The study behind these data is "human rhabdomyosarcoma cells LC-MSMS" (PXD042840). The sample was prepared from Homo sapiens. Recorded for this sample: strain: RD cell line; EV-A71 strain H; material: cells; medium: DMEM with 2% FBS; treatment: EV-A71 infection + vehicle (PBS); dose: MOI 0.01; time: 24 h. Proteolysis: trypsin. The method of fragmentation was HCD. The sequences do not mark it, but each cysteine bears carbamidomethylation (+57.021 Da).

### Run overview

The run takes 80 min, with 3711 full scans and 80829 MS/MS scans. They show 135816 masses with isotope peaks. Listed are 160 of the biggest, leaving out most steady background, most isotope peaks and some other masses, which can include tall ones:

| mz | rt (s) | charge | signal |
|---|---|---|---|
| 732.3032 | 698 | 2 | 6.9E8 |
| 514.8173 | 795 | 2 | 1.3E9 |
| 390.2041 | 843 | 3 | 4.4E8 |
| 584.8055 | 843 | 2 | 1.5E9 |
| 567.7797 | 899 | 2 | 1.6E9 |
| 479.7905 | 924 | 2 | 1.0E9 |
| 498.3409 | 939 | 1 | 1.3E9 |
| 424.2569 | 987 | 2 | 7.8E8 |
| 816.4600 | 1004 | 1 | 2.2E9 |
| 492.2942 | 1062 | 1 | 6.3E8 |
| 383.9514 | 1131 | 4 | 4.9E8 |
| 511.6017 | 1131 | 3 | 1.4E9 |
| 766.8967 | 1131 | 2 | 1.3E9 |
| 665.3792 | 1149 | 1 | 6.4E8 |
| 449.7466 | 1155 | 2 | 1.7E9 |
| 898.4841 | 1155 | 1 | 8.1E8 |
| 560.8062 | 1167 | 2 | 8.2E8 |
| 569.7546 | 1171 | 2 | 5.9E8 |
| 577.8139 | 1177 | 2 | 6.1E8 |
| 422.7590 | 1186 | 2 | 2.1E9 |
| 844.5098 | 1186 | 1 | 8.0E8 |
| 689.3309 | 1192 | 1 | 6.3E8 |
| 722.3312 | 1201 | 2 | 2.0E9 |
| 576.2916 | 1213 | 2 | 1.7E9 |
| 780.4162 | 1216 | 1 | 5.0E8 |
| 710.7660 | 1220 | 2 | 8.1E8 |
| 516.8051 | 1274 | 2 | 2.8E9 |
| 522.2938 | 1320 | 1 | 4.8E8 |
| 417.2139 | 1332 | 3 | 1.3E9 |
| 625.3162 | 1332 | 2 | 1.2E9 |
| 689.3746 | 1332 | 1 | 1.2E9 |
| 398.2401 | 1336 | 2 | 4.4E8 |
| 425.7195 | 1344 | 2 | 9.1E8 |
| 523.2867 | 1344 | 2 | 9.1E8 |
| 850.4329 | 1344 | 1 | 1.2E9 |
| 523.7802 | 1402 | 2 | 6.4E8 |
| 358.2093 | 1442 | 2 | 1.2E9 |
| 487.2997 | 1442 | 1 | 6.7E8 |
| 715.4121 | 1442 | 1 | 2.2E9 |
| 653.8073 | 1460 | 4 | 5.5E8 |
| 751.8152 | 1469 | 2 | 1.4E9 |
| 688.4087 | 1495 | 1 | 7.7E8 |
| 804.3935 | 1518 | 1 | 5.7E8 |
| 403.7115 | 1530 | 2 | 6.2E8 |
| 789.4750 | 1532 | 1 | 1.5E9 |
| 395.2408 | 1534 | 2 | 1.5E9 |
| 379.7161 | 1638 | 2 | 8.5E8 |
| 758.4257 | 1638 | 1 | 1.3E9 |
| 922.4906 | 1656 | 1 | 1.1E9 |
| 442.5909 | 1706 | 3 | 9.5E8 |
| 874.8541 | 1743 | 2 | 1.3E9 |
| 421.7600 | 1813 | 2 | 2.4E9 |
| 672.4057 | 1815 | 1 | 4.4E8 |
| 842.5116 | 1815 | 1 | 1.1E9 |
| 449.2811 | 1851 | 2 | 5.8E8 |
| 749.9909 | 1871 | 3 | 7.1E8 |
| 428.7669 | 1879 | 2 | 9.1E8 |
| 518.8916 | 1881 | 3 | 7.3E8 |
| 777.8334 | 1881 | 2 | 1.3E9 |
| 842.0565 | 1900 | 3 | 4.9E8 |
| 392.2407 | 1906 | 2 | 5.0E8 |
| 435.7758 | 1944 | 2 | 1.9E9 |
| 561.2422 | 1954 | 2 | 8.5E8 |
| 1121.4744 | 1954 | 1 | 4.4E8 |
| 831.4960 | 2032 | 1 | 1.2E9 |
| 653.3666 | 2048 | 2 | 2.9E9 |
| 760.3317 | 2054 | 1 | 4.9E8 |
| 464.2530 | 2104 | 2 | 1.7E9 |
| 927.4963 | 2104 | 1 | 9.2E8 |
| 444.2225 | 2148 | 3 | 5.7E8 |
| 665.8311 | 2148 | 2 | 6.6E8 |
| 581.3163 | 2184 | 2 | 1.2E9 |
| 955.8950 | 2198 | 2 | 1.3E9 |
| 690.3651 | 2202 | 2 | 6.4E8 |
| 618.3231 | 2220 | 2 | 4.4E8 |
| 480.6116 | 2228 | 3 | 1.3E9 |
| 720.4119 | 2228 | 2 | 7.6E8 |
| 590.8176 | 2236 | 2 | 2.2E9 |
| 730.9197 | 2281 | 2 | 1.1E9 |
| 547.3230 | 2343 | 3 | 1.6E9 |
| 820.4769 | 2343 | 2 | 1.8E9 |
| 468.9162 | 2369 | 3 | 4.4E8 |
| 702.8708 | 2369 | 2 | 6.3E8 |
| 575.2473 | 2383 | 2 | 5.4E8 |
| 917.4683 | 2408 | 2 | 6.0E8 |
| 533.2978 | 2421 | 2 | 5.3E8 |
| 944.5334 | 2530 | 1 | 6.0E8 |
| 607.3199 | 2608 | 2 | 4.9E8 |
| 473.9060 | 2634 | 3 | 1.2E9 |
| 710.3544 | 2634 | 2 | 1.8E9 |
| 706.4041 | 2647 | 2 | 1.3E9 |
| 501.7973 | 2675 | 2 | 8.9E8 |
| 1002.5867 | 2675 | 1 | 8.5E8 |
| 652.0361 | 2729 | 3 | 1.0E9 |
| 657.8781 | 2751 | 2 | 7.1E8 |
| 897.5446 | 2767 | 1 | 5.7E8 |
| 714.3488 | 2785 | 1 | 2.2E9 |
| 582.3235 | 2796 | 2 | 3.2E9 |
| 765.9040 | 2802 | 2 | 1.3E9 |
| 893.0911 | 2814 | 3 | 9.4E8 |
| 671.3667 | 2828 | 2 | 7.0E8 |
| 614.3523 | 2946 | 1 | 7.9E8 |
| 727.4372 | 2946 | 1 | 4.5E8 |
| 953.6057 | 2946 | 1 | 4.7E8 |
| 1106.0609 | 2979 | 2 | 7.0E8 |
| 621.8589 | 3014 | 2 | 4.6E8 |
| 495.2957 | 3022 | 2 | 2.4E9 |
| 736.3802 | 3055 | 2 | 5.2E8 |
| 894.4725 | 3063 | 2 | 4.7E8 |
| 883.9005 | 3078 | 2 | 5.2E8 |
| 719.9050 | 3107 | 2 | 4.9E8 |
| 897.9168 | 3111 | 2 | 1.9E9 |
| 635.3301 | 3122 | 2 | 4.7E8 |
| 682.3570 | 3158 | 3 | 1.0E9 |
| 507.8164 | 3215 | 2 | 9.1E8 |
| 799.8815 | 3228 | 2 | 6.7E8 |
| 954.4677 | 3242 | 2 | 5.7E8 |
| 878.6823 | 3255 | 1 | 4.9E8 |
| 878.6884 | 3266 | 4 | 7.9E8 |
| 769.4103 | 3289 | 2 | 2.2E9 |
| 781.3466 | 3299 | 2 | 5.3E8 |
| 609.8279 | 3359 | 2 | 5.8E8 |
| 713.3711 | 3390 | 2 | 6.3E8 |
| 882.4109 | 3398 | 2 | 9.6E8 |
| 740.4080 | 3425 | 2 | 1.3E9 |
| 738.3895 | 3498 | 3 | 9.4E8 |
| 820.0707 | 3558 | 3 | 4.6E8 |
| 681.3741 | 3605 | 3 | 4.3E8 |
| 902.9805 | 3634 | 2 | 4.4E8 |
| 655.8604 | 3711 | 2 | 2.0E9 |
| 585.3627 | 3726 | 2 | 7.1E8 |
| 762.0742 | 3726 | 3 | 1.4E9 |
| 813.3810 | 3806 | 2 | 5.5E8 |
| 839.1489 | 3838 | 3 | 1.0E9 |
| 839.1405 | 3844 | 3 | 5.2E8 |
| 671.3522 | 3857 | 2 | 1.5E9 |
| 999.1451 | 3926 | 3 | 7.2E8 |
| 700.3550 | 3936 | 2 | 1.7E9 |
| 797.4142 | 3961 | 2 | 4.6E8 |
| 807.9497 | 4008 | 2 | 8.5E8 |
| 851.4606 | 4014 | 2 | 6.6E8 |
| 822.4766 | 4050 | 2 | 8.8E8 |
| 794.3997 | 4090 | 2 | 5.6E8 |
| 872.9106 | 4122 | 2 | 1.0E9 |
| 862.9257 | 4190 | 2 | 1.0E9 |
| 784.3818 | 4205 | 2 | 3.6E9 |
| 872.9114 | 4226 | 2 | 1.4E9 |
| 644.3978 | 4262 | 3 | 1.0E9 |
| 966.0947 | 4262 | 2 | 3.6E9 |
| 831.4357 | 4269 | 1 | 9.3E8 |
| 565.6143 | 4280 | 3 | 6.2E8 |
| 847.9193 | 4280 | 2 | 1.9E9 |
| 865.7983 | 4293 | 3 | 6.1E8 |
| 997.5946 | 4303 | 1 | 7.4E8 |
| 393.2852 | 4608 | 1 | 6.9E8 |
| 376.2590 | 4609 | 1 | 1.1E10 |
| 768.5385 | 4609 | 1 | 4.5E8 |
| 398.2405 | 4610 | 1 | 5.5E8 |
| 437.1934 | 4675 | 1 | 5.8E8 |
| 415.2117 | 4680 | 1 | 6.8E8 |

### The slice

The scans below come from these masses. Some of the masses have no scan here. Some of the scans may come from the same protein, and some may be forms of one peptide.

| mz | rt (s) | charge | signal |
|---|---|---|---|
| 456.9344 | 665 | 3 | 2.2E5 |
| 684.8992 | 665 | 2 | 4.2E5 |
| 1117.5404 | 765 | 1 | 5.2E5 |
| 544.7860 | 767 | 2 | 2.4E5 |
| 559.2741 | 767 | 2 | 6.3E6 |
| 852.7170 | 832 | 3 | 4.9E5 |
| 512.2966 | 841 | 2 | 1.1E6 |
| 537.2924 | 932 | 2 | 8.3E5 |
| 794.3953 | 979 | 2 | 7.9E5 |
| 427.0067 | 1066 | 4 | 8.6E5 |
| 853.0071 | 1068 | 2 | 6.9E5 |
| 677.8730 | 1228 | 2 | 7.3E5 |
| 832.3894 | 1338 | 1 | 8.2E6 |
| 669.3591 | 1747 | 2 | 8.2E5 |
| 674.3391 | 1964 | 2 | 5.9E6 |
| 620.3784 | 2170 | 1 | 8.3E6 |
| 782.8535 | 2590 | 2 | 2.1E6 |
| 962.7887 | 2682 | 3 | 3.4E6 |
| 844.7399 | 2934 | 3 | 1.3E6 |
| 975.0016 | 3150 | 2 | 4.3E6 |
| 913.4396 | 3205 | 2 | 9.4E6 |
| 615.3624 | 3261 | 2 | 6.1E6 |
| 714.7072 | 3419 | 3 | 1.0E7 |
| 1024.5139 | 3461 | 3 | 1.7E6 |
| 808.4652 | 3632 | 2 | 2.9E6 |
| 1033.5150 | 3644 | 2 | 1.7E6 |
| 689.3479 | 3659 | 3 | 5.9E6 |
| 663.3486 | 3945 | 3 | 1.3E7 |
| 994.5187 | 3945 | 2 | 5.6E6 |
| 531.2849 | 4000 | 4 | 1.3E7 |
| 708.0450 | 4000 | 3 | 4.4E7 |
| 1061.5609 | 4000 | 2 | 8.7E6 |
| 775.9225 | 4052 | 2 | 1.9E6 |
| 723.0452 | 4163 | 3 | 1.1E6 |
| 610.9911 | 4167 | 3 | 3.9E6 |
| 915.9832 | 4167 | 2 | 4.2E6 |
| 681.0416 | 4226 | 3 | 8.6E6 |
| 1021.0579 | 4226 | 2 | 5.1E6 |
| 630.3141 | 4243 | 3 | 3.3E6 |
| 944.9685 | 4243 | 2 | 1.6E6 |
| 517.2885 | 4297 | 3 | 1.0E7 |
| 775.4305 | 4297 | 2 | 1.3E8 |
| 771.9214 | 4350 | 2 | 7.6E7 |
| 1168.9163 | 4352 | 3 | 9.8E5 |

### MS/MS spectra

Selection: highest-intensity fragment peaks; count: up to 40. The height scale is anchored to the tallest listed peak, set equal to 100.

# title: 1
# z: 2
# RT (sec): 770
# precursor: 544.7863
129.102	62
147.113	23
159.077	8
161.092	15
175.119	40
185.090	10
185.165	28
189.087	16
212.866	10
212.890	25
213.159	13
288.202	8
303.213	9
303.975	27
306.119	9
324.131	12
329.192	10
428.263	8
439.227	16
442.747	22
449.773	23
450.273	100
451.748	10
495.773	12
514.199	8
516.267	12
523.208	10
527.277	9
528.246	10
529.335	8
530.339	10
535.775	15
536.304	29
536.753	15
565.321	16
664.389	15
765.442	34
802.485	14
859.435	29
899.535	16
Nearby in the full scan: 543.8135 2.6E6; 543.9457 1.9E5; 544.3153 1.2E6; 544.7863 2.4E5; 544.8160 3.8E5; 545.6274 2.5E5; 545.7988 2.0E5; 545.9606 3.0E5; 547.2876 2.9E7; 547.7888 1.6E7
Possible identities:
  GEHTVHVGPR | 0.99
Protein: C2 calcium-dependent domain-containing protein 4C (C2CD4C, Q8TF44)
Identified fragments: {"159.077": "a2", "175.119": "y1", "306.119": "b3-H2O", "324.131": "b3", "329.192": "y3", "428.263": "y4", "442.747": "y8-H2O^2", "451.748": "y8^2", "516.267": "y9^2", "535.775": "precursor-H2O^2", "565.321": "y5", "664.389": "y6", "765.442": "y7"}

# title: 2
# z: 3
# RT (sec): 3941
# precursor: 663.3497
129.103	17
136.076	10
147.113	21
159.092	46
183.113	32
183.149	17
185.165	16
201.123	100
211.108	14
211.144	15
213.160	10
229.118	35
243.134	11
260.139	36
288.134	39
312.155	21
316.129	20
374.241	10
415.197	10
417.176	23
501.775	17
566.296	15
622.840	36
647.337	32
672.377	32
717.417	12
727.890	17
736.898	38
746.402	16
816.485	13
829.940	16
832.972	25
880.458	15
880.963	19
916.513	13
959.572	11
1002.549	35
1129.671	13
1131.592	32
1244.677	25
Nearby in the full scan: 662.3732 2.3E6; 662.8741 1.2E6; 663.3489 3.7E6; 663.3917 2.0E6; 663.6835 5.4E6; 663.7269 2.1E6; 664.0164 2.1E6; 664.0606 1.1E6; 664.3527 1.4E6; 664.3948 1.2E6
Possible identities:
  EVTWEVLEGEVEKEALK | 0.99
Protein: Lupus La protein (SSB, P05455)
Identified fragments: {"129.103": "y1-H2O", "147.113": "y1", "159.092": "immonium W", "185.165": "internal-VL-CO", "201.123": "a2", "211.108": "b2-H2O", "213.160": "internal-VL", "229.118": "b2", "243.134": "internal-LE", "260.139": "internal-TW-CO", "288.134": "internal-TW", "312.155": "b3-H2O", "316.129": "internal-WE", "415.197": "internal-WEV", "417.176": "internal-TWE", "501.775": "y9^2", "566.296": "y10^2", "622.840": "y11^2", "672.377": "y12^2", "717.417": "y6", "727.890": "y13-H2O^2", "736.898": "y13^2", "816.485": "y7", "829.940": "y14^2", "880.458": "y15^2", "880.963": "y15^2 M+1", "1002.549": "y9", "1131.592": "y10", "1244.677": "y11"}

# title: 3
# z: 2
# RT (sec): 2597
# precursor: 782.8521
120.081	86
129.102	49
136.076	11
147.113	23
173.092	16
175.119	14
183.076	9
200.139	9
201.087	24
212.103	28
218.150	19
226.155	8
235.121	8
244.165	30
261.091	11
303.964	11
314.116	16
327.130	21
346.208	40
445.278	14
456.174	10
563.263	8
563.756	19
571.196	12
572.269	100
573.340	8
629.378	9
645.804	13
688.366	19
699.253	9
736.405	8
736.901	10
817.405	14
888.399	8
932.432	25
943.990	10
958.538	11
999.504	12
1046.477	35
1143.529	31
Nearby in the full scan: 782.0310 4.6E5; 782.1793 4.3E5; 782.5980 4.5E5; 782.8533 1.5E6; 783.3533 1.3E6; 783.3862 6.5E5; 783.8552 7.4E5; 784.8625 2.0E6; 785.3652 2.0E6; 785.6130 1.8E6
Possible identities:
  (pyro)-QYFPNDEDQVGAAK | 0.99
Protein: Prolyl 4-hydroxylase subunit alpha-1 (P4HA1, P13674)
Identified fragments: {"120.081": "immonium F", "129.102": "y1-H2O", "136.076": "immonium Y", "147.113": "y1", "200.139": "y2-H2O", "212.103": "internal-PN", "218.150": "y2", "327.130": "internal-PND", "346.208": "y4", "445.278": "y5", "456.174": "internal-PNDE", "563.263": "y11-H2O^2", "563.756": "y11-NH3^2", "572.269": "y11^2", "573.340": "y6", "645.804": "y12^2", "688.366": "y7", "817.405": "y8", "932.432": "y9", "1046.477": "y10", "1143.529": "y11"}

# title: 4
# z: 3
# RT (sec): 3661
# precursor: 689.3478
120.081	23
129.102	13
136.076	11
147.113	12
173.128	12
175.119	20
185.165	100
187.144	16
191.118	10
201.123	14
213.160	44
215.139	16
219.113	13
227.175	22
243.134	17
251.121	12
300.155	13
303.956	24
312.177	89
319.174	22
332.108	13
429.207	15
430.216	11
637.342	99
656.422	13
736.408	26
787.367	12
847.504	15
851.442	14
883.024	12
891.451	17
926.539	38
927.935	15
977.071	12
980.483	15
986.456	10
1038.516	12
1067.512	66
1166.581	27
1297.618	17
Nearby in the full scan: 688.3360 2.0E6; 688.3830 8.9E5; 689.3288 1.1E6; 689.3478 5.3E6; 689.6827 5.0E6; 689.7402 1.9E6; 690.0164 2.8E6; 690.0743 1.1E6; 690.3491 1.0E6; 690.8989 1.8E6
Possible identities:
  IVGELEQMVSEDVPLDHR | 0.99
Protein: Vigilin (HDLBP, Q00341)
Identified fragments: {"175.119": "y1", "185.165": "a2", "213.160": "b2", "215.139": "internal-EL-CO", "243.134": "internal-EL", "300.155": "internal-GEL", "312.177": "y2", "319.174": "y5^2", "332.108": "internal-SED", "637.342": "y5", "736.408": "y6", "851.442": "y7", "980.483": "y8", "1067.512": "y9", "1166.581": "y10", "1297.618": "y11"}

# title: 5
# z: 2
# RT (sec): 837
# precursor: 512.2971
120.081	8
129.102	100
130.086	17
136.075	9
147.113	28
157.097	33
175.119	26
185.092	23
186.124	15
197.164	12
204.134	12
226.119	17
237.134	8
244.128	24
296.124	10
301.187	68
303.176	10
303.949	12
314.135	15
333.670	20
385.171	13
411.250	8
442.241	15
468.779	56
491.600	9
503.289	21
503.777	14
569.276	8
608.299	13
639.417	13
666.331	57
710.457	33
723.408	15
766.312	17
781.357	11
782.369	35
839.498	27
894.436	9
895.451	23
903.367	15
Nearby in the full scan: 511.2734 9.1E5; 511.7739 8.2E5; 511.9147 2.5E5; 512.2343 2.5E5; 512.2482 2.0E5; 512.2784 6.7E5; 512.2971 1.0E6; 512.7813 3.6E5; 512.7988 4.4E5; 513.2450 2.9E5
Possible identities:
  SPEAKPLPGK | 0.99
Protein: 28S rRNA (cytosine(4447)-C(5))-methyltransferase (NOP2, P46087)
Identified fragments: {"129.102": "y1-H2O", "130.086": "y1-NH3", "147.113": "y1", "157.097": "a2", "185.092": "b2", "186.124": "y2-H2O", "204.134": "y2", "296.124": "b3-H2O", "301.187": "y3", "314.135": "b3", "385.171": "b4", "411.250": "y8-H2O^2", "468.779": "y9^2", "503.289": "precursor-H2O^2", "503.777": "precursor-NH3^2", "639.417": "y6", "710.457": "y7", "723.408": "b7", "839.498": "y8"}

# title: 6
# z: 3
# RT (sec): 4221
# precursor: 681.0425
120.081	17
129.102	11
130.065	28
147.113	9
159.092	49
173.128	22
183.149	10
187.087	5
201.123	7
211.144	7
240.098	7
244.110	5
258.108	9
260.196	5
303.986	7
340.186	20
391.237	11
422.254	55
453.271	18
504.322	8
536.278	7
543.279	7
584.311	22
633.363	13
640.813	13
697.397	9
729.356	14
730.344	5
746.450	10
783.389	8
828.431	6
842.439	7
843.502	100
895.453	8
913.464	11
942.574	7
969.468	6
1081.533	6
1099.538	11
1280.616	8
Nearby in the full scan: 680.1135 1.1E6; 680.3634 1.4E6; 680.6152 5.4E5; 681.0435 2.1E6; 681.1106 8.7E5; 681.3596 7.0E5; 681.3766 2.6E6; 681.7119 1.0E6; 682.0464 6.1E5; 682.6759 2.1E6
Possible identities:
  EQIKLDEGWVPLEIMIK | 0.99
Protein: Lupus La protein (SSB, P05455)
Identified fragments: {"129.102": "y1-H2O", "147.113": "y1", "159.092": "immonium W", "183.149": "internal-PL-CO", "211.144": "internal-PL", "240.098": "b2-H2O", "244.110": "internal-GW", "258.108": "b2", "260.196": "y2", "340.186": "internal-PLE", "391.237": "y3", "422.254": "y7^2", "453.271": "internal-PLEI", "504.322": "y4", "584.311": "internal-PLEIM", "633.363": "y5", "697.397": "internal-PLEIMI", "746.450": "y6", "843.502": "y7", "895.453": "b8-H2O", "913.464": "b8", "942.574": "y8", "1081.533": "b9-H2O", "1099.538": "b9"}

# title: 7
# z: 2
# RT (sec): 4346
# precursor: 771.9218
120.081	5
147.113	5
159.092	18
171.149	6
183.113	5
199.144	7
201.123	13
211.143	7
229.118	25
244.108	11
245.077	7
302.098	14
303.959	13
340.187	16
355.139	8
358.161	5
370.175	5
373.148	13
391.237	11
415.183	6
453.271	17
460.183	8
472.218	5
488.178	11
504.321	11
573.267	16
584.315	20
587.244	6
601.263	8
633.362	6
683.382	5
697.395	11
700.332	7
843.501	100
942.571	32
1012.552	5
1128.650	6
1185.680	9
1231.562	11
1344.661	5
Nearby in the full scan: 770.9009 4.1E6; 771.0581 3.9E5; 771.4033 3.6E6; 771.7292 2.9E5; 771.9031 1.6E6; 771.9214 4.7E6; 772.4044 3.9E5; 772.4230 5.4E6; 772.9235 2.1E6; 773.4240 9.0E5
Compared with scan 6, this peptide measures about 498.28 Da lighter. The peaks in common include scan 6's y1, y3, y4, y5, y7 and y8. Shifted by that mass: scan 6's b8 to 415.183 (b4 here), b9 to 601.263 (b5 here).
Possible identities:
  LDEGWVPLEIMIK | 0.99
Protein: Lupus La protein (SSB, P05455)
Identified fragments: {"147.113": "y1", "159.092": "immonium W", "201.123": "a2", "211.143": "internal-PL", "229.118": "b2", "244.108": "internal-GW", "245.077": "internal-DE", "302.098": "internal-DEG", "340.187": "internal-PLE", "355.139": "internal-EGW-H2O", "358.161": "b3", "373.148": "internal-EGW", "391.237": "y3", "415.183": "b4", "453.271": "internal-PLEI", "472.218": "internal-EGWV", "488.178": "internal-DEGW", "504.321": "y4", "573.267": "a5", "584.315": "internal-PLEIM", "601.263": "b5", "633.362": "y5", "697.395": "internal-PLEIMI", "700.332": "b6", "843.501": "y7", "942.571": "y8", "1128.650": "y9", "1185.680": "y10"}

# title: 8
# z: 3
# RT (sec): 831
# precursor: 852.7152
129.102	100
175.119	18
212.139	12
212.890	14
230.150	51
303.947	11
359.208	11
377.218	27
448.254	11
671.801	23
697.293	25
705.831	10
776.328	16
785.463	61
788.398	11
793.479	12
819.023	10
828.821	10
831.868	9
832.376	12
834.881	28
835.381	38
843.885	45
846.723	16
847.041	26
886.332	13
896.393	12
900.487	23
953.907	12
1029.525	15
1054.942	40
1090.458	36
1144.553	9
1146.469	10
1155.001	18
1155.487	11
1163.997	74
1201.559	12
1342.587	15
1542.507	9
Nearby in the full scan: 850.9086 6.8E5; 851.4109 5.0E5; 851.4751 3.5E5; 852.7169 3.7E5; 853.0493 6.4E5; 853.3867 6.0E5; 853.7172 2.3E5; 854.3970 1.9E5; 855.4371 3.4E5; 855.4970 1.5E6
Possible identities:
  TKFASDDEHDEHDEN(deam)GATGPVKR | 0.99
Protein: Lupus La protein (SSB, P05455)
Identified fragments: {"175.119": "y1", "212.139": "b2-H2O", "230.150": "b2", "359.208": "b3-H2O", "377.218": "b3", "448.254": "b4", "705.831": "y13^2", "776.328": "y21^3", "785.463": "y8", "819.023": "y22^3", "828.821": "b14^2", "831.868": "y15^2", "832.376": "y15^2 M+1", "847.041": "precursor-NH3^3", "886.332": "b15^2", "896.393": "y16^2", "900.487": "y9", "953.907": "y17^2", "1029.525": "y10", "1054.942": "y19^2", "1090.458": "y20^2", "1144.553": "y11", "1146.469": "b10", "1155.001": "y21-H2O^2", "1155.487": "y21-NH3^2", "1163.997": "y21^2"}

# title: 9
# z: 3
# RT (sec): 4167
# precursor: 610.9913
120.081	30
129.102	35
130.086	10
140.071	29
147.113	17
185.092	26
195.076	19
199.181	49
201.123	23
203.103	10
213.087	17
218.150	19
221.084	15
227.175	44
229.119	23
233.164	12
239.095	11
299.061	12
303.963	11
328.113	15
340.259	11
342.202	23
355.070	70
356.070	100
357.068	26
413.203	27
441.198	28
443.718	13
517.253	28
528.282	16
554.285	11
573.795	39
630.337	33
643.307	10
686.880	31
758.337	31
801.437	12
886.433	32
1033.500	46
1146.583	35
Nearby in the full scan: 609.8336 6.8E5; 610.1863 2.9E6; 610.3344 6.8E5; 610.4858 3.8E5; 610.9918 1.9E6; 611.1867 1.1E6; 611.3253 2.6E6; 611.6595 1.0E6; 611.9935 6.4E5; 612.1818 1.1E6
Possible identities:
  ETDLLILFKDDYFAK | 0.99
Protein: Lupus La protein (SSB, P05455)
Identified fragments: {"120.081": "immonium F", "129.102": "y1-H2O", "130.086": "y1-NH3", "147.113": "y1", "199.181": "internal-LL-CO", "201.123": "y2-NH3", "203.103": "a2", "213.087": "b2-H2O", "218.150": "y2", "227.175": "internal-LL", "229.119": "internal-DL", "328.113": "b3-H2O", "340.259": "internal-LLI", "342.202": "internal-DLL", "441.198": "b4-H2O", "443.718": "y7^2", "517.253": "y8^2", "528.282": "y4", "554.285": "b5-H2O", "573.795": "y9^2", "630.337": "y10^2", "643.307": "y5", "686.880": "y11^2", "758.337": "y6", "886.433": "y7", "1033.500": "y8", "1146.583": "y9"}

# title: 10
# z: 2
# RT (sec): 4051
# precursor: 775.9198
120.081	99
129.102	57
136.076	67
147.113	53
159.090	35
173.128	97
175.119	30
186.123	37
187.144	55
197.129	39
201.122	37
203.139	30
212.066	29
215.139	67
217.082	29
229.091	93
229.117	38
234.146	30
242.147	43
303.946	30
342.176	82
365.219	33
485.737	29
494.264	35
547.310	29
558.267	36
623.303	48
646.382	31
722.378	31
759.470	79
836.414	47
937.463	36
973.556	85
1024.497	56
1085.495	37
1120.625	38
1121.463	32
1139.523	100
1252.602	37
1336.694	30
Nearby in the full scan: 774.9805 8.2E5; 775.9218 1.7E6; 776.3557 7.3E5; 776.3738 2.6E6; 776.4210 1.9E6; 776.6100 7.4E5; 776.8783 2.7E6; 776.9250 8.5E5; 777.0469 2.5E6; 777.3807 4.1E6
Possible identities:
  LTTDFN(deam)VIVEALSK | 0.95
Protein: Lupus La protein (SSB, P05455)
Identified fragments: {"120.081": "immonium F", "129.102": "y1-H2O", "147.113": "y1", "187.144": "a2", "197.129": "b2-H2O", "215.139": "b2", "234.146": "y2", "547.310": "y5", "646.382": "y6", "759.470": "y7", "973.556": "y9", "1120.625": "y10", "1336.694": "y12"}

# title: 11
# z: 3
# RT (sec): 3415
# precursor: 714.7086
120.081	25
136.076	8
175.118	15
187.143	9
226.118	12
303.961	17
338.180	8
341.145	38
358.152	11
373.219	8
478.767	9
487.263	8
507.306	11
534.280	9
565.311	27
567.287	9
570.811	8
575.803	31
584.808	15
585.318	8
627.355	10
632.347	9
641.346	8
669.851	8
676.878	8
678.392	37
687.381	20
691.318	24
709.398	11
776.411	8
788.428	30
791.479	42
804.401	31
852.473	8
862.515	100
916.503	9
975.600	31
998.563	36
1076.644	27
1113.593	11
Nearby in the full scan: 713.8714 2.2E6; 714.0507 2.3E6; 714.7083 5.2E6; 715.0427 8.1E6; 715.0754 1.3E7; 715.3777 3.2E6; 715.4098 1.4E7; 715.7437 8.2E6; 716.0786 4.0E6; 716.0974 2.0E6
Possible identities:
  KSTDNLFPEQKSSLNYLR as its M+2 isotope | 0.45
  FLQSRKHCPLAIDCLQR | 0.20
Another sequence also explains some of the peaks.
Protein: Rho GTPase-activating protein SYDE2 (SYDE2, Q5VT97), if the peptide is right
Identified fragments (top candidate): {"120.081": "immonium F", "136.076": "immonium Y", "175.118": "y1", "565.311": "y4", "678.392": "y5", "852.473": "y7"}

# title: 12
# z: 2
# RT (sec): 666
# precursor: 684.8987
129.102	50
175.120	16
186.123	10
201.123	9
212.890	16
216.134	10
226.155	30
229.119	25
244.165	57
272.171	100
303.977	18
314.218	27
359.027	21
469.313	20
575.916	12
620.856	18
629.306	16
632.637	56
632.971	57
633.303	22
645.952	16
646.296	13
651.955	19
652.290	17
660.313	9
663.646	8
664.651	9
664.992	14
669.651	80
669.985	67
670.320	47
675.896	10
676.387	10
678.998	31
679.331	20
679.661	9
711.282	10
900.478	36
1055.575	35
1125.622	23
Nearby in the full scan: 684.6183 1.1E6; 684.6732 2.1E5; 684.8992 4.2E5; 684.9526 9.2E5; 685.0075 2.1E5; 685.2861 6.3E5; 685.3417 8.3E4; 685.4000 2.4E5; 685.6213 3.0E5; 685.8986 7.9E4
Possible identities:
  KGKPSSDTVPKPK | 0.90
Protein: DNA topoisomerase 2-beta (TOP2B, Q02880)
Identified fragments: {"129.102": "y1-H2O", "186.123": "b2", "226.155": "y2-H2O", "244.165": "y2", "314.218": "b3", "469.313": "y4", "675.896": "precursor-H2O^2", "676.387": "precursor-NH3^2", "900.478": "b9", "1055.575": "y10", "1125.622": "b11"}

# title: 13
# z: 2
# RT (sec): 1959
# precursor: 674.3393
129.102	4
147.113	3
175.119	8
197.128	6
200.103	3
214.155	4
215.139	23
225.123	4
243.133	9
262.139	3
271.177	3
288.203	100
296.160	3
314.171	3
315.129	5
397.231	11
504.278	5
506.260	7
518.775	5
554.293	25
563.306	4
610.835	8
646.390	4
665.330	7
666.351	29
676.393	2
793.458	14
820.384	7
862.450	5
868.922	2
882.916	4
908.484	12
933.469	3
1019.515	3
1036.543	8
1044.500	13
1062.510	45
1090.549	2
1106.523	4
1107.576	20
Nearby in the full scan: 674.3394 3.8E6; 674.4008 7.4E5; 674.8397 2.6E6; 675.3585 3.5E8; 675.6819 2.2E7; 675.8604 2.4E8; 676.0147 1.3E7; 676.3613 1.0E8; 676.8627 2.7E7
Possible identities:
  QLDEGEISTIDK | 0.90
Protein: Prolyl 4-hydroxylase subunit alpha-1 (P4HA1, P13674)
Identified fragments: {"129.102": "y1-H2O", "147.113": "y1", "214.155": "a2", "225.123": "b2-NH3", "262.139": "y2", "563.306": "y5", "665.330": "precursor-H2O^2", "676.393": "y6", "862.450": "y8", "1106.523": "y10"}

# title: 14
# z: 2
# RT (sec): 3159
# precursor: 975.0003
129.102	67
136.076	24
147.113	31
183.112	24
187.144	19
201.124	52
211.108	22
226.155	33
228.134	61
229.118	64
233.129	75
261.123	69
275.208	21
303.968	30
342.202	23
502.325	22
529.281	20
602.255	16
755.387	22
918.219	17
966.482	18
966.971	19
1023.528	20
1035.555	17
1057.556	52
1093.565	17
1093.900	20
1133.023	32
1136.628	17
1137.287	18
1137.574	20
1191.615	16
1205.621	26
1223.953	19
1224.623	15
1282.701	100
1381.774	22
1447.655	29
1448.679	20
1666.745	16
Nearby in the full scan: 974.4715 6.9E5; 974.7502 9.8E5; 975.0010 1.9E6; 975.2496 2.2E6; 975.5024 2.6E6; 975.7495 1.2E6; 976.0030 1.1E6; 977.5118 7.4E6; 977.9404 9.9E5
Possible identities: not identified

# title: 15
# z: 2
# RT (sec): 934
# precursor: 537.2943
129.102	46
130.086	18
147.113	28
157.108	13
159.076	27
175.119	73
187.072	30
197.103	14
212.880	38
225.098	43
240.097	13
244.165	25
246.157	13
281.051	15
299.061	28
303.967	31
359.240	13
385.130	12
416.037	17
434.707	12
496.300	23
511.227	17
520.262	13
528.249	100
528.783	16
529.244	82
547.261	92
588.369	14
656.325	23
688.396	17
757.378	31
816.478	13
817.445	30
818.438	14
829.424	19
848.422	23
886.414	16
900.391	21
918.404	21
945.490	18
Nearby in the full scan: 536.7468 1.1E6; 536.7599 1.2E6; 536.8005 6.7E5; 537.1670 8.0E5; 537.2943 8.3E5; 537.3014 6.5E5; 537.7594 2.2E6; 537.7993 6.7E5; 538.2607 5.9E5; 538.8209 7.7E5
Possible identities:
  KPCSLEIAR | 0.99
Protein: Ankyrin repeat and sterile alpha motif domain-containing protein 1B (ANKS1B, Q7Z6G8)
Identified fragments: {"157.108": "y1-H2O", "175.119": "y1", "246.157": "y2", "359.240": "y3", "528.783": "precursor-NH3^2", "688.396": "y6", "848.422": "y7", "945.490": "y8"}

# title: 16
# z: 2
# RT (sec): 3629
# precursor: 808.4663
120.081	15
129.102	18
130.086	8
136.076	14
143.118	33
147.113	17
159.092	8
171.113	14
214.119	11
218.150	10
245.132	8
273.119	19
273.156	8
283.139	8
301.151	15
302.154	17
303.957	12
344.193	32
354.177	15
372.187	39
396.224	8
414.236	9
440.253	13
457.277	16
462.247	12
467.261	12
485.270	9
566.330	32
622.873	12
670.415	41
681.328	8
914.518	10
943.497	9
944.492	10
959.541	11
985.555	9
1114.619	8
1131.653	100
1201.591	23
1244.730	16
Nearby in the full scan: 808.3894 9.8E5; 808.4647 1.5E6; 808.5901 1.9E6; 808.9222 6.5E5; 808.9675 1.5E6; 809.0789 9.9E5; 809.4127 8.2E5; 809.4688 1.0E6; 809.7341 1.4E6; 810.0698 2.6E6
Possible identities:
  ASGGVLPNIHPELLAK | 0.90
Protein: Core histone macro-H2A.1 (MACROH2A1, O75367)
Identified fragments: {"129.102": "y1-H2O", "130.086": "y1-NH3", "147.113": "y1", "214.119": "internal-GGV", "218.150": "y2", "273.119": "b4", "301.151": "internal-SGGV", "344.193": "a5", "354.177": "b5-H2O", "372.187": "b5", "457.277": "a6", "462.247": "internal-PNIH", "467.261": "b6-H2O", "485.270": "b6", "566.330": "y10^2", "622.873": "y11^2", "670.415": "y6", "1114.619": "y10-NH3", "1131.653": "y10", "1244.730": "y11"}

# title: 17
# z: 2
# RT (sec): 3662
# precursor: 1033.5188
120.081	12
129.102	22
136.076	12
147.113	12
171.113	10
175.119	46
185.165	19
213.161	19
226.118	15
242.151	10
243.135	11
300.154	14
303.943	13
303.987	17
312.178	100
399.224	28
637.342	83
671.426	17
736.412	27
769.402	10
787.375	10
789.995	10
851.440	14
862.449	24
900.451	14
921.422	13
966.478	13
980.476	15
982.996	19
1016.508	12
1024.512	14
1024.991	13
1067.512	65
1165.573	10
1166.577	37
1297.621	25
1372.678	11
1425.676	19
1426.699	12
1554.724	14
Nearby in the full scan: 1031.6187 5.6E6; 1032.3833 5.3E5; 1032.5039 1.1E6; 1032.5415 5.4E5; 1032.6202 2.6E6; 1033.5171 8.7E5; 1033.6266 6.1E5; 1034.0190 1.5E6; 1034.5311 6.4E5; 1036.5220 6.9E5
Same neutral mass as scan 4, in a different charge state and at about the same time. Recurring here: that scan's y2, y5, y6, y7, y8, y9, y10 and y11.
Possible identities:
  IVGELEQMVSEDVPLDHR | 0.99
Protein: Vigilin (HDLBP, Q00341)
Identified fragments: {"175.119": "y1", "185.165": "a2", "213.161": "b2", "243.135": "internal-EL", "300.154": "internal-GEL", "312.178": "y2", "399.224": "b4", "637.342": "y5", "736.412": "y6", "851.440": "y7", "900.451": "b8", "980.476": "y8", "1024.512": "precursor-H2O^2", "1067.512": "y9", "1166.577": "y10", "1297.621": "y11", "1425.676": "y12", "1554.724": "y13"}

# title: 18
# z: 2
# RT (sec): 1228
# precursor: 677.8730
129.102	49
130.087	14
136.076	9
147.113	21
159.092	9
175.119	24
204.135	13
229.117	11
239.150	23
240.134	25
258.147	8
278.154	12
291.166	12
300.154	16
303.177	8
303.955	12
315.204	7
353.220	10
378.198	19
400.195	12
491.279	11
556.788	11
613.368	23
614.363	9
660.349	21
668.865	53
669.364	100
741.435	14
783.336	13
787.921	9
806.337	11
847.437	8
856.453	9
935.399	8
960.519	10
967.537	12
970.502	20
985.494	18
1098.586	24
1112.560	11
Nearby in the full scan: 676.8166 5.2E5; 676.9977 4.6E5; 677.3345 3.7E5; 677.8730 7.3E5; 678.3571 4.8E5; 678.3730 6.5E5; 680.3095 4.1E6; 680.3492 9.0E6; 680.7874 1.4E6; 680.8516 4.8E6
Possible identities:
  QKIEDHLLSSGK | 0.99
Protein: Tumor necrosis factor receptor superfamily member 10B (TNFRSF10B, O14763)
Identified fragments: {"129.102": "y1-H2O", "130.087": "y1-NH3", "147.113": "y1", "204.135": "y2", "239.150": "b2-H2O", "240.134": "b2-NH3", "291.166": "y3", "353.220": "b3-NH3", "378.198": "y4", "491.279": "y5", "668.865": "precursor-H2O^2", "847.437": "b7-NH3", "856.453": "y8", "960.519": "b8-NH3", "985.494": "y9", "1098.586": "y10"}

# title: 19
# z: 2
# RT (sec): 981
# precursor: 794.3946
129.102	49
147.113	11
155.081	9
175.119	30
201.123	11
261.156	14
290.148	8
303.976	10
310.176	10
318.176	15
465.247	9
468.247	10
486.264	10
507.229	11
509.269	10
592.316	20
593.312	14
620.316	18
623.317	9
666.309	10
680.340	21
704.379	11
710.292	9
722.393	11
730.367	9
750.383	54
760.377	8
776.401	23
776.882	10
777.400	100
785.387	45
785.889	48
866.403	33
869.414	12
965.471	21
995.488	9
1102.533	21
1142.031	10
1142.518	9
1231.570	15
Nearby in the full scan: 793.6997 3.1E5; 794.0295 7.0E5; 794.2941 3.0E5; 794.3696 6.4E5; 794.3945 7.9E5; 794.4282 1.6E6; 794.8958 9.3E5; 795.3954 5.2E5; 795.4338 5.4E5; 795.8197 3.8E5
Possible identities:
  EVKEHVGTDQFGNK | 0.99
Protein: NADH dehydrogenase [ubiquinone] 1 alpha subcomplex assembly factor 2 (NDUFAF2, Q8N183)
Identified fragments: {"129.102": "y1-H2O", "147.113": "y1", "201.123": "a2", "261.156": "y2", "318.176": "y3", "465.247": "y4", "468.247": "b4-H2O", "486.264": "b4", "593.312": "y5", "623.317": "b5", "680.340": "y12^2", "704.379": "b6-H2O", "722.393": "b6", "785.387": "precursor-H2O^2", "785.889": "precursor-NH3^2", "866.403": "y8", "965.471": "y9", "995.488": "b9", "1102.533": "y10", "1231.570": "y11"}

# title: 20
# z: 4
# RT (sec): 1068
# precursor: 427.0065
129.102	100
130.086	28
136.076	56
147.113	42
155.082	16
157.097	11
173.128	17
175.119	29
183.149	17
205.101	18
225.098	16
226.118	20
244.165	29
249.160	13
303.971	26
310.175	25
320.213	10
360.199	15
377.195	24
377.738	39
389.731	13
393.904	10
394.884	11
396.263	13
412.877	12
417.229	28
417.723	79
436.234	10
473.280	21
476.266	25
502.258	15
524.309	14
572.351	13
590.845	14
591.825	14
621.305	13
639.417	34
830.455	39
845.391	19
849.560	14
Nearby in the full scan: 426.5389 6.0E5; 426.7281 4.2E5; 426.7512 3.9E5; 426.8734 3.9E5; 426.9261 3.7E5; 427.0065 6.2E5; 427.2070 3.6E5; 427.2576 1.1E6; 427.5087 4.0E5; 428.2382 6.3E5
Possible identities:
  TNKSPEAKPLPGKLPK | 0.90
Protein: 28S rRNA (cytosine(4447)-C(5))-methyltransferase (NOP2, P46087)
Identified fragments: {"129.102": "y1-H2O", "130.086": "y1-NH3", "147.113": "y1", "244.165": "y2", "320.213": "y6^2", "639.417": "y6", "849.560": "y8"}

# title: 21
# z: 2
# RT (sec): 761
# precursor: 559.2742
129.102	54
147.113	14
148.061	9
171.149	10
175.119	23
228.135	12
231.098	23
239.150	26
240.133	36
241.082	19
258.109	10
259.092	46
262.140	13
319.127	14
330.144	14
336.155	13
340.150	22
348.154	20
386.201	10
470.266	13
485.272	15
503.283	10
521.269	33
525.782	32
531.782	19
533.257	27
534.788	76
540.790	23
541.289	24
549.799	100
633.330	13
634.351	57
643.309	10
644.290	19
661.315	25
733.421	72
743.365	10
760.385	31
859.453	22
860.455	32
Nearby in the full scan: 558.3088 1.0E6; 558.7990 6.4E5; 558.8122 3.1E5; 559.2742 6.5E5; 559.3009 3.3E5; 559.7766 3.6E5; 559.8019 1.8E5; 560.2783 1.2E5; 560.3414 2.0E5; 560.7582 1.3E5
Possible identities:
  EEVVQKEQE | 0.99
Protein: Eukaryotic translation initiation factor 4H (EIF4H, Q15056)
Identified fragments: {"148.061": "y1", "231.098": "a2", "241.082": "b2-H2O", "258.109": "y2-H2O", "259.092": "b2", "340.150": "b3-H2O", "386.201": "internal-QKE", "485.272": "internal-VQKE", "533.257": "y4", "643.309": "y5-H2O", "644.290": "y5-NH3", "661.315": "y5", "743.365": "y6-NH3", "760.385": "y6", "859.453": "y7"}

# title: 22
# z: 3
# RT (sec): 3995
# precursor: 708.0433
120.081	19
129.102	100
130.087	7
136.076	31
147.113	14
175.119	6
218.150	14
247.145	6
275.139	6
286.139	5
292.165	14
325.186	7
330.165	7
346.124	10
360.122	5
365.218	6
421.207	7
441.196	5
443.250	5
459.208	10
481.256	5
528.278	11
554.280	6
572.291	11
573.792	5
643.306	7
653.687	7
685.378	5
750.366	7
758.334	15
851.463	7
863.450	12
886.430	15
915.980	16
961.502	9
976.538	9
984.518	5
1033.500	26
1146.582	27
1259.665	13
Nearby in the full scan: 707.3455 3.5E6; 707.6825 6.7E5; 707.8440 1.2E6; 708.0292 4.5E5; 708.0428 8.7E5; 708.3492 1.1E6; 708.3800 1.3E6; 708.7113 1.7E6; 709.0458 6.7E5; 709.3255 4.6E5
Against scan 9, the neutral mass is about 291.16 Da heavier. Recurring here: that scan's y2, y4, y5, y6, y7, y8, y9 and y9^2.
Possible identities:
  YKETDLLILFKDDYFAK | 0.99
Protein: Lupus La protein (SSB, P05455)
Identified fragments: {"120.081": "immonium F", "129.102": "y1-H2O", "130.087": "y1-NH3", "136.076": "immonium Y", "147.113": "y1", "218.150": "y2", "275.139": "b2-NH3", "292.165": "b2", "330.165": "internal-TDL", "346.124": "internal-ETD", "365.218": "y3", "421.207": "b3", "443.250": "internal-TDLL", "459.208": "internal-ETDL", "528.278": "y4", "573.792": "y9^2", "643.306": "y5", "653.687": "y16^3", "750.366": "b6", "758.334": "y6", "851.463": "y14^2", "863.450": "b7", "886.430": "y7", "915.980": "y15^2", "976.538": "b8", "1033.500": "y8", "1146.582": "y9", "1259.665": "y10"}

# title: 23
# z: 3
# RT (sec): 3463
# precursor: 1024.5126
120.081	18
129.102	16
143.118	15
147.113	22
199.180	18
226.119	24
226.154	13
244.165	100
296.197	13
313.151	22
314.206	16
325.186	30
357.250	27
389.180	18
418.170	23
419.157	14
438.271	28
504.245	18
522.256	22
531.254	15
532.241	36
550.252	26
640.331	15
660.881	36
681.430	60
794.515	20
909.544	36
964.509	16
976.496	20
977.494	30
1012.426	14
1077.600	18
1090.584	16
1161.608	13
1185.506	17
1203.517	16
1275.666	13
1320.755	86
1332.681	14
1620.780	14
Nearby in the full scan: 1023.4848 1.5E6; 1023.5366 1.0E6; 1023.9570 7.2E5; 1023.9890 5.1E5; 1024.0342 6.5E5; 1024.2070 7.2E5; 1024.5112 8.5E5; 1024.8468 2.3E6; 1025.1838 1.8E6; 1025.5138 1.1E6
Possible identities:
  FSN(deam)SIPQSQTGNSETATPTNVDLPQVIPK | 0.80
  FSNSIPQSQTGN(deam)SETATPTNVDLPQVIPK | 0.05
Localization is not certain.
Protein: 28S rRNA (cytosine(4447)-C(5))-methyltransferase (NOP2, P46087)
Identified fragments (top candidate): {"120.081": "immonium F", "129.102": "y1-H2O", "147.113": "y1", "226.119": "internal-PQ", "226.154": "y2-H2O", "244.165": "y2", "313.151": "internal-PQS", "325.186": "internal-PQV", "357.250": "y3", "419.157": "b4-H2O", "438.271": "internal-LPQV", "522.256": "a5", "532.241": "b5-H2O", "550.252": "b5", "640.331": "internal-PTNVDL", "660.881": "y12^2", "681.430": "y6", "794.515": "y7", "909.544": "y8", "1320.755": "y12"}

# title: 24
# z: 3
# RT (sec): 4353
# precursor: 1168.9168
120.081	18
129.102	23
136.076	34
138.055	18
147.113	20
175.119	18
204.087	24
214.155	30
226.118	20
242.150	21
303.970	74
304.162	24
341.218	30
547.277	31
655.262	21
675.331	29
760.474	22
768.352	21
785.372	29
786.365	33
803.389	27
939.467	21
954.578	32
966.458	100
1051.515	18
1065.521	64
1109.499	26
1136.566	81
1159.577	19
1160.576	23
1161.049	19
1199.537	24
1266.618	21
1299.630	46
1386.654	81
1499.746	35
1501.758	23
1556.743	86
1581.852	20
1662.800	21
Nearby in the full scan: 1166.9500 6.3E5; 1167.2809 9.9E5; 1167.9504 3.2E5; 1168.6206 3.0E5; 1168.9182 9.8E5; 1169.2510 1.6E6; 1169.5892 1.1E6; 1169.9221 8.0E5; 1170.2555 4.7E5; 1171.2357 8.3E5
Possible identities:
  QLDEGEISTIDKVSVLDYLSYAVYQQGDLDK | 0.90
Protein: Prolyl 4-hydroxylase subunit alpha-1 (P4HA1, P13674)
Identified fragments: {"129.102": "y1-H2O", "136.076": "immonium Y", "147.113": "y1", "214.155": "a2", "242.150": "b2", "547.277": "y5", "655.262": "b6-NH3", "675.331": "y6", "785.372": "b7", "786.365": "y7-NH3", "803.389": "y7", "966.458": "y8", "1065.521": "y9", "1136.566": "y10", "1299.630": "y11", "1386.654": "y12", "1499.746": "y13", "1501.758": "y27-NH3^2", "1556.743": "b28-H2O^2", "1662.800": "y14"}

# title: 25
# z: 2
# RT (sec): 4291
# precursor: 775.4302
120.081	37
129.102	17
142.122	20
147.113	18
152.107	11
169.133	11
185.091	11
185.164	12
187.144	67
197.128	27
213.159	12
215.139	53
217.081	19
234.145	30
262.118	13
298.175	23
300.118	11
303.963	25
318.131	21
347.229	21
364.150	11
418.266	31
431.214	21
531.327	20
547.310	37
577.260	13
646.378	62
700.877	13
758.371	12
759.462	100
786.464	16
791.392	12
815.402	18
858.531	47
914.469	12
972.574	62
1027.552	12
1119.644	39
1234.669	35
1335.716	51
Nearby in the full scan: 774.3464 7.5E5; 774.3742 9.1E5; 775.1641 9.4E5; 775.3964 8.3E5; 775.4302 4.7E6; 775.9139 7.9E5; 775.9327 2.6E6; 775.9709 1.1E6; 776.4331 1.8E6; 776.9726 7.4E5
Against scan 10, this peptide measures about 0.98 Da lighter. Shared peaks include scan 10's b2, y1, y2, y5, y6 and y7. Moved by the same mass: that scan's y9 to 972.574, y10 to 1119.644, y12 to 1335.716.
Possible identities:
  LTTDFNVIVEALSK | 0.99
Protein: Lupus La protein (SSB, P05455)
Identified fragments: {"120.081": "immonium F", "129.102": "y1-H2O", "147.113": "y1", "185.164": "internal-VI-CO", "187.144": "a2", "197.128": "b2-H2O", "213.159": "internal-VI", "215.139": "b2", "217.081": "internal-TD", "234.145": "y2", "262.118": "internal-FN", "298.175": "b3-H2O", "300.118": "internal-TTD-H2O", "318.131": "internal-TTD", "347.229": "y3", "364.150": "internal-TDF", "418.266": "y4", "431.214": "b4", "547.310": "y5", "646.378": "y6", "759.462": "y7", "791.392": "b7", "858.531": "y8", "972.574": "y9", "1119.644": "y10", "1234.669": "y11", "1335.716": "y12"}

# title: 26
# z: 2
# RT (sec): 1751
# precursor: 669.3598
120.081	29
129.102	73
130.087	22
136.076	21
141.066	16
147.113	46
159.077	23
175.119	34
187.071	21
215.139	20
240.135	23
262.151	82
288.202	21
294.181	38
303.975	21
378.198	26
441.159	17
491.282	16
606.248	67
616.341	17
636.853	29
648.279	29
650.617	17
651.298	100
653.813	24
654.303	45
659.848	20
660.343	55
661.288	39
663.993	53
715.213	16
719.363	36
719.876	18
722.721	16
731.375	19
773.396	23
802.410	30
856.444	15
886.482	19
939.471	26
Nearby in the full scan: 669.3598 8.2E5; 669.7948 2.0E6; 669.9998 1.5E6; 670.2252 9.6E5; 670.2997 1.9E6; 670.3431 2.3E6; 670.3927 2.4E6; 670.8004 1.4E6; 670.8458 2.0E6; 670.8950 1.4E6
Compared with scan 18, this peptide measures about 17.03 Da lighter. The peaks in common include scan 18's y1, y4, y5 and y8.
Possible identities:
  (pyro)-QKIEDHLLSSGK | 0.90
Protein: Tumor necrosis factor receptor superfamily member 10B (TNFRSF10B, O14763)
Identified fragments: {"129.102": "y1-H2O", "130.087": "y1-NH3", "147.113": "y1", "240.135": "b2", "378.198": "y4", "491.282": "y5", "856.444": "y8"}

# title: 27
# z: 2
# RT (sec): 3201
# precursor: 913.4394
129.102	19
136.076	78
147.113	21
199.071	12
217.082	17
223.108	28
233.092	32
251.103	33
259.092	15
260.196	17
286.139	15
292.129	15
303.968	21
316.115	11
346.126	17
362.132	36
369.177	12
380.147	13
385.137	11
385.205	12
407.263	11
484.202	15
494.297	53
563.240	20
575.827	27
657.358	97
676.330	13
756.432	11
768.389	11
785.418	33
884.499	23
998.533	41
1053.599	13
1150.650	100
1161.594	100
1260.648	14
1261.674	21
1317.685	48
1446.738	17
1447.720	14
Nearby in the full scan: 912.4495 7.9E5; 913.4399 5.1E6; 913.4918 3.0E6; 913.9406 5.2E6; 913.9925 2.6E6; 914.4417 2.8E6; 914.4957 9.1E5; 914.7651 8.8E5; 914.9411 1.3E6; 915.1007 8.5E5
Possible identities:
  YSEEGVYNVQYSFIK | 0.99
Protein: Palmitoyl-protein thioesterase ABHD10, mitochondrial (ABHD10, Q9NUJ1)
Identified fragments: {"129.102": "y1-H2O", "136.076": "immonium Y", "147.113": "y1", "199.071": "internal-SE-H2O", "217.082": "internal-SE", "223.108": "a2", "233.092": "b2-H2O", "251.103": "b2", "259.092": "internal-EE", "260.196": "y2", "286.139": "internal-EGV", "292.129": "internal-QY", "316.115": "internal-EEG", "346.126": "internal-SEE", "362.132": "b3-H2O", "380.147": "b3", "407.263": "y3", "494.297": "y4", "657.358": "y5", "768.389": "y6-NH3", "785.418": "y6", "884.499": "y7", "998.533": "y8", "1161.594": "y9", "1260.648": "y10", "1317.685": "y11", "1446.738": "y12"}

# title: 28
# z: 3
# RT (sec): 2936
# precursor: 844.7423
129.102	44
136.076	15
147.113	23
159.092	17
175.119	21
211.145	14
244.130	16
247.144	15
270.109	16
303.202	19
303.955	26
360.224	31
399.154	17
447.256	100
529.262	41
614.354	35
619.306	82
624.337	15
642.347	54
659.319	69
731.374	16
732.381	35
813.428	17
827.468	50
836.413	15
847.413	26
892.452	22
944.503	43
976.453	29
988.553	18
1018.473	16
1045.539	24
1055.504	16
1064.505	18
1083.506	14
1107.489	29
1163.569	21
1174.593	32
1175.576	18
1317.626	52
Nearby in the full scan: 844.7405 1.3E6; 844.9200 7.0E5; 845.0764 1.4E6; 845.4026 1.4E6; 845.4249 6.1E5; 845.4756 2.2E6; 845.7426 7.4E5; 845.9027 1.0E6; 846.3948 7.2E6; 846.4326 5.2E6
Possible identities:
  FVIHCN(deam)SPVWGADKCEELLEK | 0.55
  FVIHCNSPVWGADKCEELLEK as its M+1 isotope | 0.10
Either deamidation, or the instrument picked a heavier isotope.
Protein: Core histone macro-H2A.1 (MACROH2A1, O75367), if the peptide is right
Identified fragments (top candidate): {"129.102": "y1-H2O", "147.113": "y1", "159.092": "immonium W", "247.144": "b2", "360.224": "b3", "1018.473": "y17^2", "1055.504": "b9", "1163.569": "y9"}

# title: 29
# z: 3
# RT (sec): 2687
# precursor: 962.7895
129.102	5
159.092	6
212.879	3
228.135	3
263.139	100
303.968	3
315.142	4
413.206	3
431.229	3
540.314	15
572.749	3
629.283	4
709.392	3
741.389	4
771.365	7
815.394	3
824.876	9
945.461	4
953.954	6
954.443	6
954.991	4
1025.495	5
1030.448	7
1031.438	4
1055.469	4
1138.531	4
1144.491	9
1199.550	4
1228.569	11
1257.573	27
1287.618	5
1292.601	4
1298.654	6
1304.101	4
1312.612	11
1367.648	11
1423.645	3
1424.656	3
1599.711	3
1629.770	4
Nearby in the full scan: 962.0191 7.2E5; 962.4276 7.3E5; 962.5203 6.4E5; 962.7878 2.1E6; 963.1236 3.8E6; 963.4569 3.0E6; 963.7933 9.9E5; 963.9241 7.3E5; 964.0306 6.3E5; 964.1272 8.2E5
Possible identities: no confident match

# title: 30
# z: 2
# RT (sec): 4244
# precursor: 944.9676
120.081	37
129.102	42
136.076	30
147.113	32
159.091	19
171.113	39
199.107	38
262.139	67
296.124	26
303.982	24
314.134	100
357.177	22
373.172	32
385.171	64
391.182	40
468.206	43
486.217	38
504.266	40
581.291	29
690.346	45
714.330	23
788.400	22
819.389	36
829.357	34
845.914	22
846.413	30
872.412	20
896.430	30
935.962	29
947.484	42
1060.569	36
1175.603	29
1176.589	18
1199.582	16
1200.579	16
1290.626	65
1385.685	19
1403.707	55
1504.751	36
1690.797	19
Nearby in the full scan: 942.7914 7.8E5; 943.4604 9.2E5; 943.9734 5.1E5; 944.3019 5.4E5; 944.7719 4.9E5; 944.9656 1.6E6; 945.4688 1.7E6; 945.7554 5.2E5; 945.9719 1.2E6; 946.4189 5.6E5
Possible identities:
  PTDATLDDIKEWLEDK | 0.99
Protein: Lupus La protein (SSB, P05455)
Identified fragments: {"129.102": "y1-H2O", "147.113": "y1", "159.091": "immonium W", "171.113": "a2", "199.107": "b2", "262.139": "y2", "296.124": "b3-H2O", "314.134": "b3", "357.177": "a4", "373.172": "y3-H2O", "385.171": "b4", "391.182": "y3", "468.206": "b5-H2O", "486.217": "b5", "504.266": "y4", "581.291": "b6-H2O", "690.346": "y5", "714.330": "b7", "788.400": "y13^2", "819.389": "y6", "829.357": "b8", "845.914": "y14^2", "846.413": "y14^2 M+1", "896.430": "y15^2", "935.962": "precursor-H2O^2", "947.484": "y7", "1060.569": "y8", "1175.603": "y9", "1199.582": "b11", "1200.579": "b11 M+1", "1290.626": "y10", "1403.707": "y11", "1504.751": "y12"}

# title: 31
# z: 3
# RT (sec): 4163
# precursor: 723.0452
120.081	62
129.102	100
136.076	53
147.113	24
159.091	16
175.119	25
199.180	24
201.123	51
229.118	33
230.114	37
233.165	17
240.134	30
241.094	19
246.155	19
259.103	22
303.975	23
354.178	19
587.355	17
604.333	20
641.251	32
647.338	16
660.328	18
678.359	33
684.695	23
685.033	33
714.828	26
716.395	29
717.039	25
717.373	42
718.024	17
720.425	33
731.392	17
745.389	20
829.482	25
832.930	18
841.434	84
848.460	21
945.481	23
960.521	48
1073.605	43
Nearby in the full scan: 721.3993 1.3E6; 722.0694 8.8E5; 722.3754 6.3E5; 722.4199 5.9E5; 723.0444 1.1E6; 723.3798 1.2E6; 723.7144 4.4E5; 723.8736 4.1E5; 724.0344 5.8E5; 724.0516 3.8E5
Possible identities: unidentified

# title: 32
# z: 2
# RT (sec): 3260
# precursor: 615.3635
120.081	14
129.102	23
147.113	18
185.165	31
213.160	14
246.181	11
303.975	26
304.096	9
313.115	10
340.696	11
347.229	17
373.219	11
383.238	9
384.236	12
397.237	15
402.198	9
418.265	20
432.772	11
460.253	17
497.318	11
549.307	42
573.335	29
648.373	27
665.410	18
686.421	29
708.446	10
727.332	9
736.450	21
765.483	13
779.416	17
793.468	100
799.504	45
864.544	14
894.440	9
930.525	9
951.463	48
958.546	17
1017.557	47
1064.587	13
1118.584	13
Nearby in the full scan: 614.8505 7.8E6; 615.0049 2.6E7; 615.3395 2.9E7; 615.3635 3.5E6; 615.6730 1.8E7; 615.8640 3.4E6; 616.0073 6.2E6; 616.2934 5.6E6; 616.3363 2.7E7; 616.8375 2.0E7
Possible identities:
  VLSTDVDVILR | 0.45
Protein: Palmitoyl-protein thioesterase ABHD10, mitochondrial (ABHD10, Q9NUJ1), if the peptide is right
Identified fragments: {"185.165": "a2", "213.160": "b2", "930.525": "y8", "1017.557": "y9"}
Probably mixed in: LNRLPAAGVGDMVMATVK (3+, m/z 615.00): y1 147.113, y2 246.181, y3 347.229, b3 384.236, y4 418.265, b4 497.318, y5 549.307, y6 648.373, b6 665.410, b7 736.450, y7 779.416, b8 793.468, y8 894.440, y9 951.463, b11 1064.587

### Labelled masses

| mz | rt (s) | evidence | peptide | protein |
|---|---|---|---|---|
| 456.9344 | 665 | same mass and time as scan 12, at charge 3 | KGKPSSDTVPKPK | TOP2B |
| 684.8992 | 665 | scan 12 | KGKPSSDTVPKPK | TOP2B |
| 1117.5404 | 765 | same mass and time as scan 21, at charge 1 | EEVVQKEQE | EIF4H |
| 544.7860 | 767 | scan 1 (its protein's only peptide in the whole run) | GEHTVHVGPR | C2CD4C (rests on one peptide) |
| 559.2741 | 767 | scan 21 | EEVVQKEQE | EIF4H |
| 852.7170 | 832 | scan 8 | TKFASDDEHDEHDEN(deam)GATGPVKR | SSB |
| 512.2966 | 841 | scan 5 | SPEAKPLPGK | NOP2 |
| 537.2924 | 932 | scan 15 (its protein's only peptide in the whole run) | KPCSLEIAR | ANKS1B (rests on one peptide) |
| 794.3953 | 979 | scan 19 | EVKEHVGTDQFGNK | NDUFAF2 |
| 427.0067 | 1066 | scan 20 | TNKSPEAKPLPGKLPK | NOP2 |
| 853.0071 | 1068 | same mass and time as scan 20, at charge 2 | TNKSPEAKPLPGKLPK | NOP2 |
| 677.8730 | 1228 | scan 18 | QKIEDHLLSSGK | TNFRSF10B |
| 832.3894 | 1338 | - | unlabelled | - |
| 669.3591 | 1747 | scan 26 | (pyro)-QKIEDHLLSSGK | TNFRSF10B |
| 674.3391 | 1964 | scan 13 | QLDEGEISTIDK | P4HA1 |
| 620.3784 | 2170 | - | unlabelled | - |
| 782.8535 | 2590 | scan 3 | (pyro)-QYFPNDEDQVGAAK | P4HA1 |
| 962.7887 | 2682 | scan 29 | unlabelled | - |
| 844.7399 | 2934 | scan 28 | FVIHCN(deam)SPVWGADKCEELLEK (uncertain) | MACROH2A1, if the peptide is right |
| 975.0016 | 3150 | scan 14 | unlabelled | - |
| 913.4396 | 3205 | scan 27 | YSEEGVYNVQYSFIK | ABHD10 |
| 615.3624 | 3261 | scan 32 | VLSTDVDVILR (only a guess) | ABHD10, if the peptide is right |
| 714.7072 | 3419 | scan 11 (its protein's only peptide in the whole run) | KSTDNLFPEQKSSLNYLR as its M+2 isotope (only a guess) | SYDE2, if the peptide is right (rests on one peptide) |
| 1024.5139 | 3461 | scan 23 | FSN(deam)SIPQSQTGNSETATPTNVDLPQVIPK (site uncertain) | NOP2 |
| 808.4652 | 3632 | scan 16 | ASGGVLPNIHPELLAK | MACROH2A1 |
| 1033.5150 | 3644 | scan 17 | IVGELEQMVSEDVPLDHR | HDLBP |
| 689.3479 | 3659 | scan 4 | IVGELEQMVSEDVPLDHR | HDLBP |
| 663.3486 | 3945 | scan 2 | EVTWEVLEGEVEKEALK | SSB |
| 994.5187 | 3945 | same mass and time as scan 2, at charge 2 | EVTWEVLEGEVEKEALK | SSB |
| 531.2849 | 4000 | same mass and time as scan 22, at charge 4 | YKETDLLILFKDDYFAK | SSB |
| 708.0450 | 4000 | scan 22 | YKETDLLILFKDDYFAK | SSB |
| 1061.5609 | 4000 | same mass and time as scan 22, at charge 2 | YKETDLLILFKDDYFAK | SSB |
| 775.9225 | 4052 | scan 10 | LTTDFN(deam)VIVEALSK | SSB |
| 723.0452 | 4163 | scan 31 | unlabelled | - |
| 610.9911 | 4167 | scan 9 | ETDLLILFKDDYFAK | SSB |
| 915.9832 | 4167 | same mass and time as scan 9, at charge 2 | ETDLLILFKDDYFAK | SSB |
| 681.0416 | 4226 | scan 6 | EQIKLDEGWVPLEIMIK | SSB |
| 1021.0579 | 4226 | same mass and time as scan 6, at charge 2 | EQIKLDEGWVPLEIMIK | SSB |
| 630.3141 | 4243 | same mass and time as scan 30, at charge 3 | PTDATLDDIKEWLEDK | SSB |
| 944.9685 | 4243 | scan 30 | PTDATLDDIKEWLEDK | SSB |
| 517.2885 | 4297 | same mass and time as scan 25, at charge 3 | LTTDFNVIVEALSK | SSB |
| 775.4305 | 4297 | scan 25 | LTTDFNVIVEALSK | SSB |
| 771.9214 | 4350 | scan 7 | LDEGWVPLEIMIK | SSB |
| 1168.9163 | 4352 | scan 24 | QLDEGEISTIDKVSVLDYLSYAVYQQGDLDK | P4HA1 |

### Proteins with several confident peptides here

- Scans 2, 6, 7, 8, 9, 10, 22, 25 and 30: 8 peptides of Lupus La protein (SSB, P05455). These scans cover residues 38-54, 61-74, 119-134, 175-191, 300-316 and 362-384 of its 408 residues.
- Scans 3, 13 and 24: 3 peptides of Prolyl 4-hydroxylase subunit alpha-1 (P4HA1, P13674). These scans cover residues 119-132 and 193-223 of its 534 residues.
- Scans 5, 20 and 23: 3 peptides of 28S rRNA (cytosine(4447)-C(5))-methyltransferase (NOP2, P46087). These scans cover residues 64-79 and 587-615 of its 812 residues.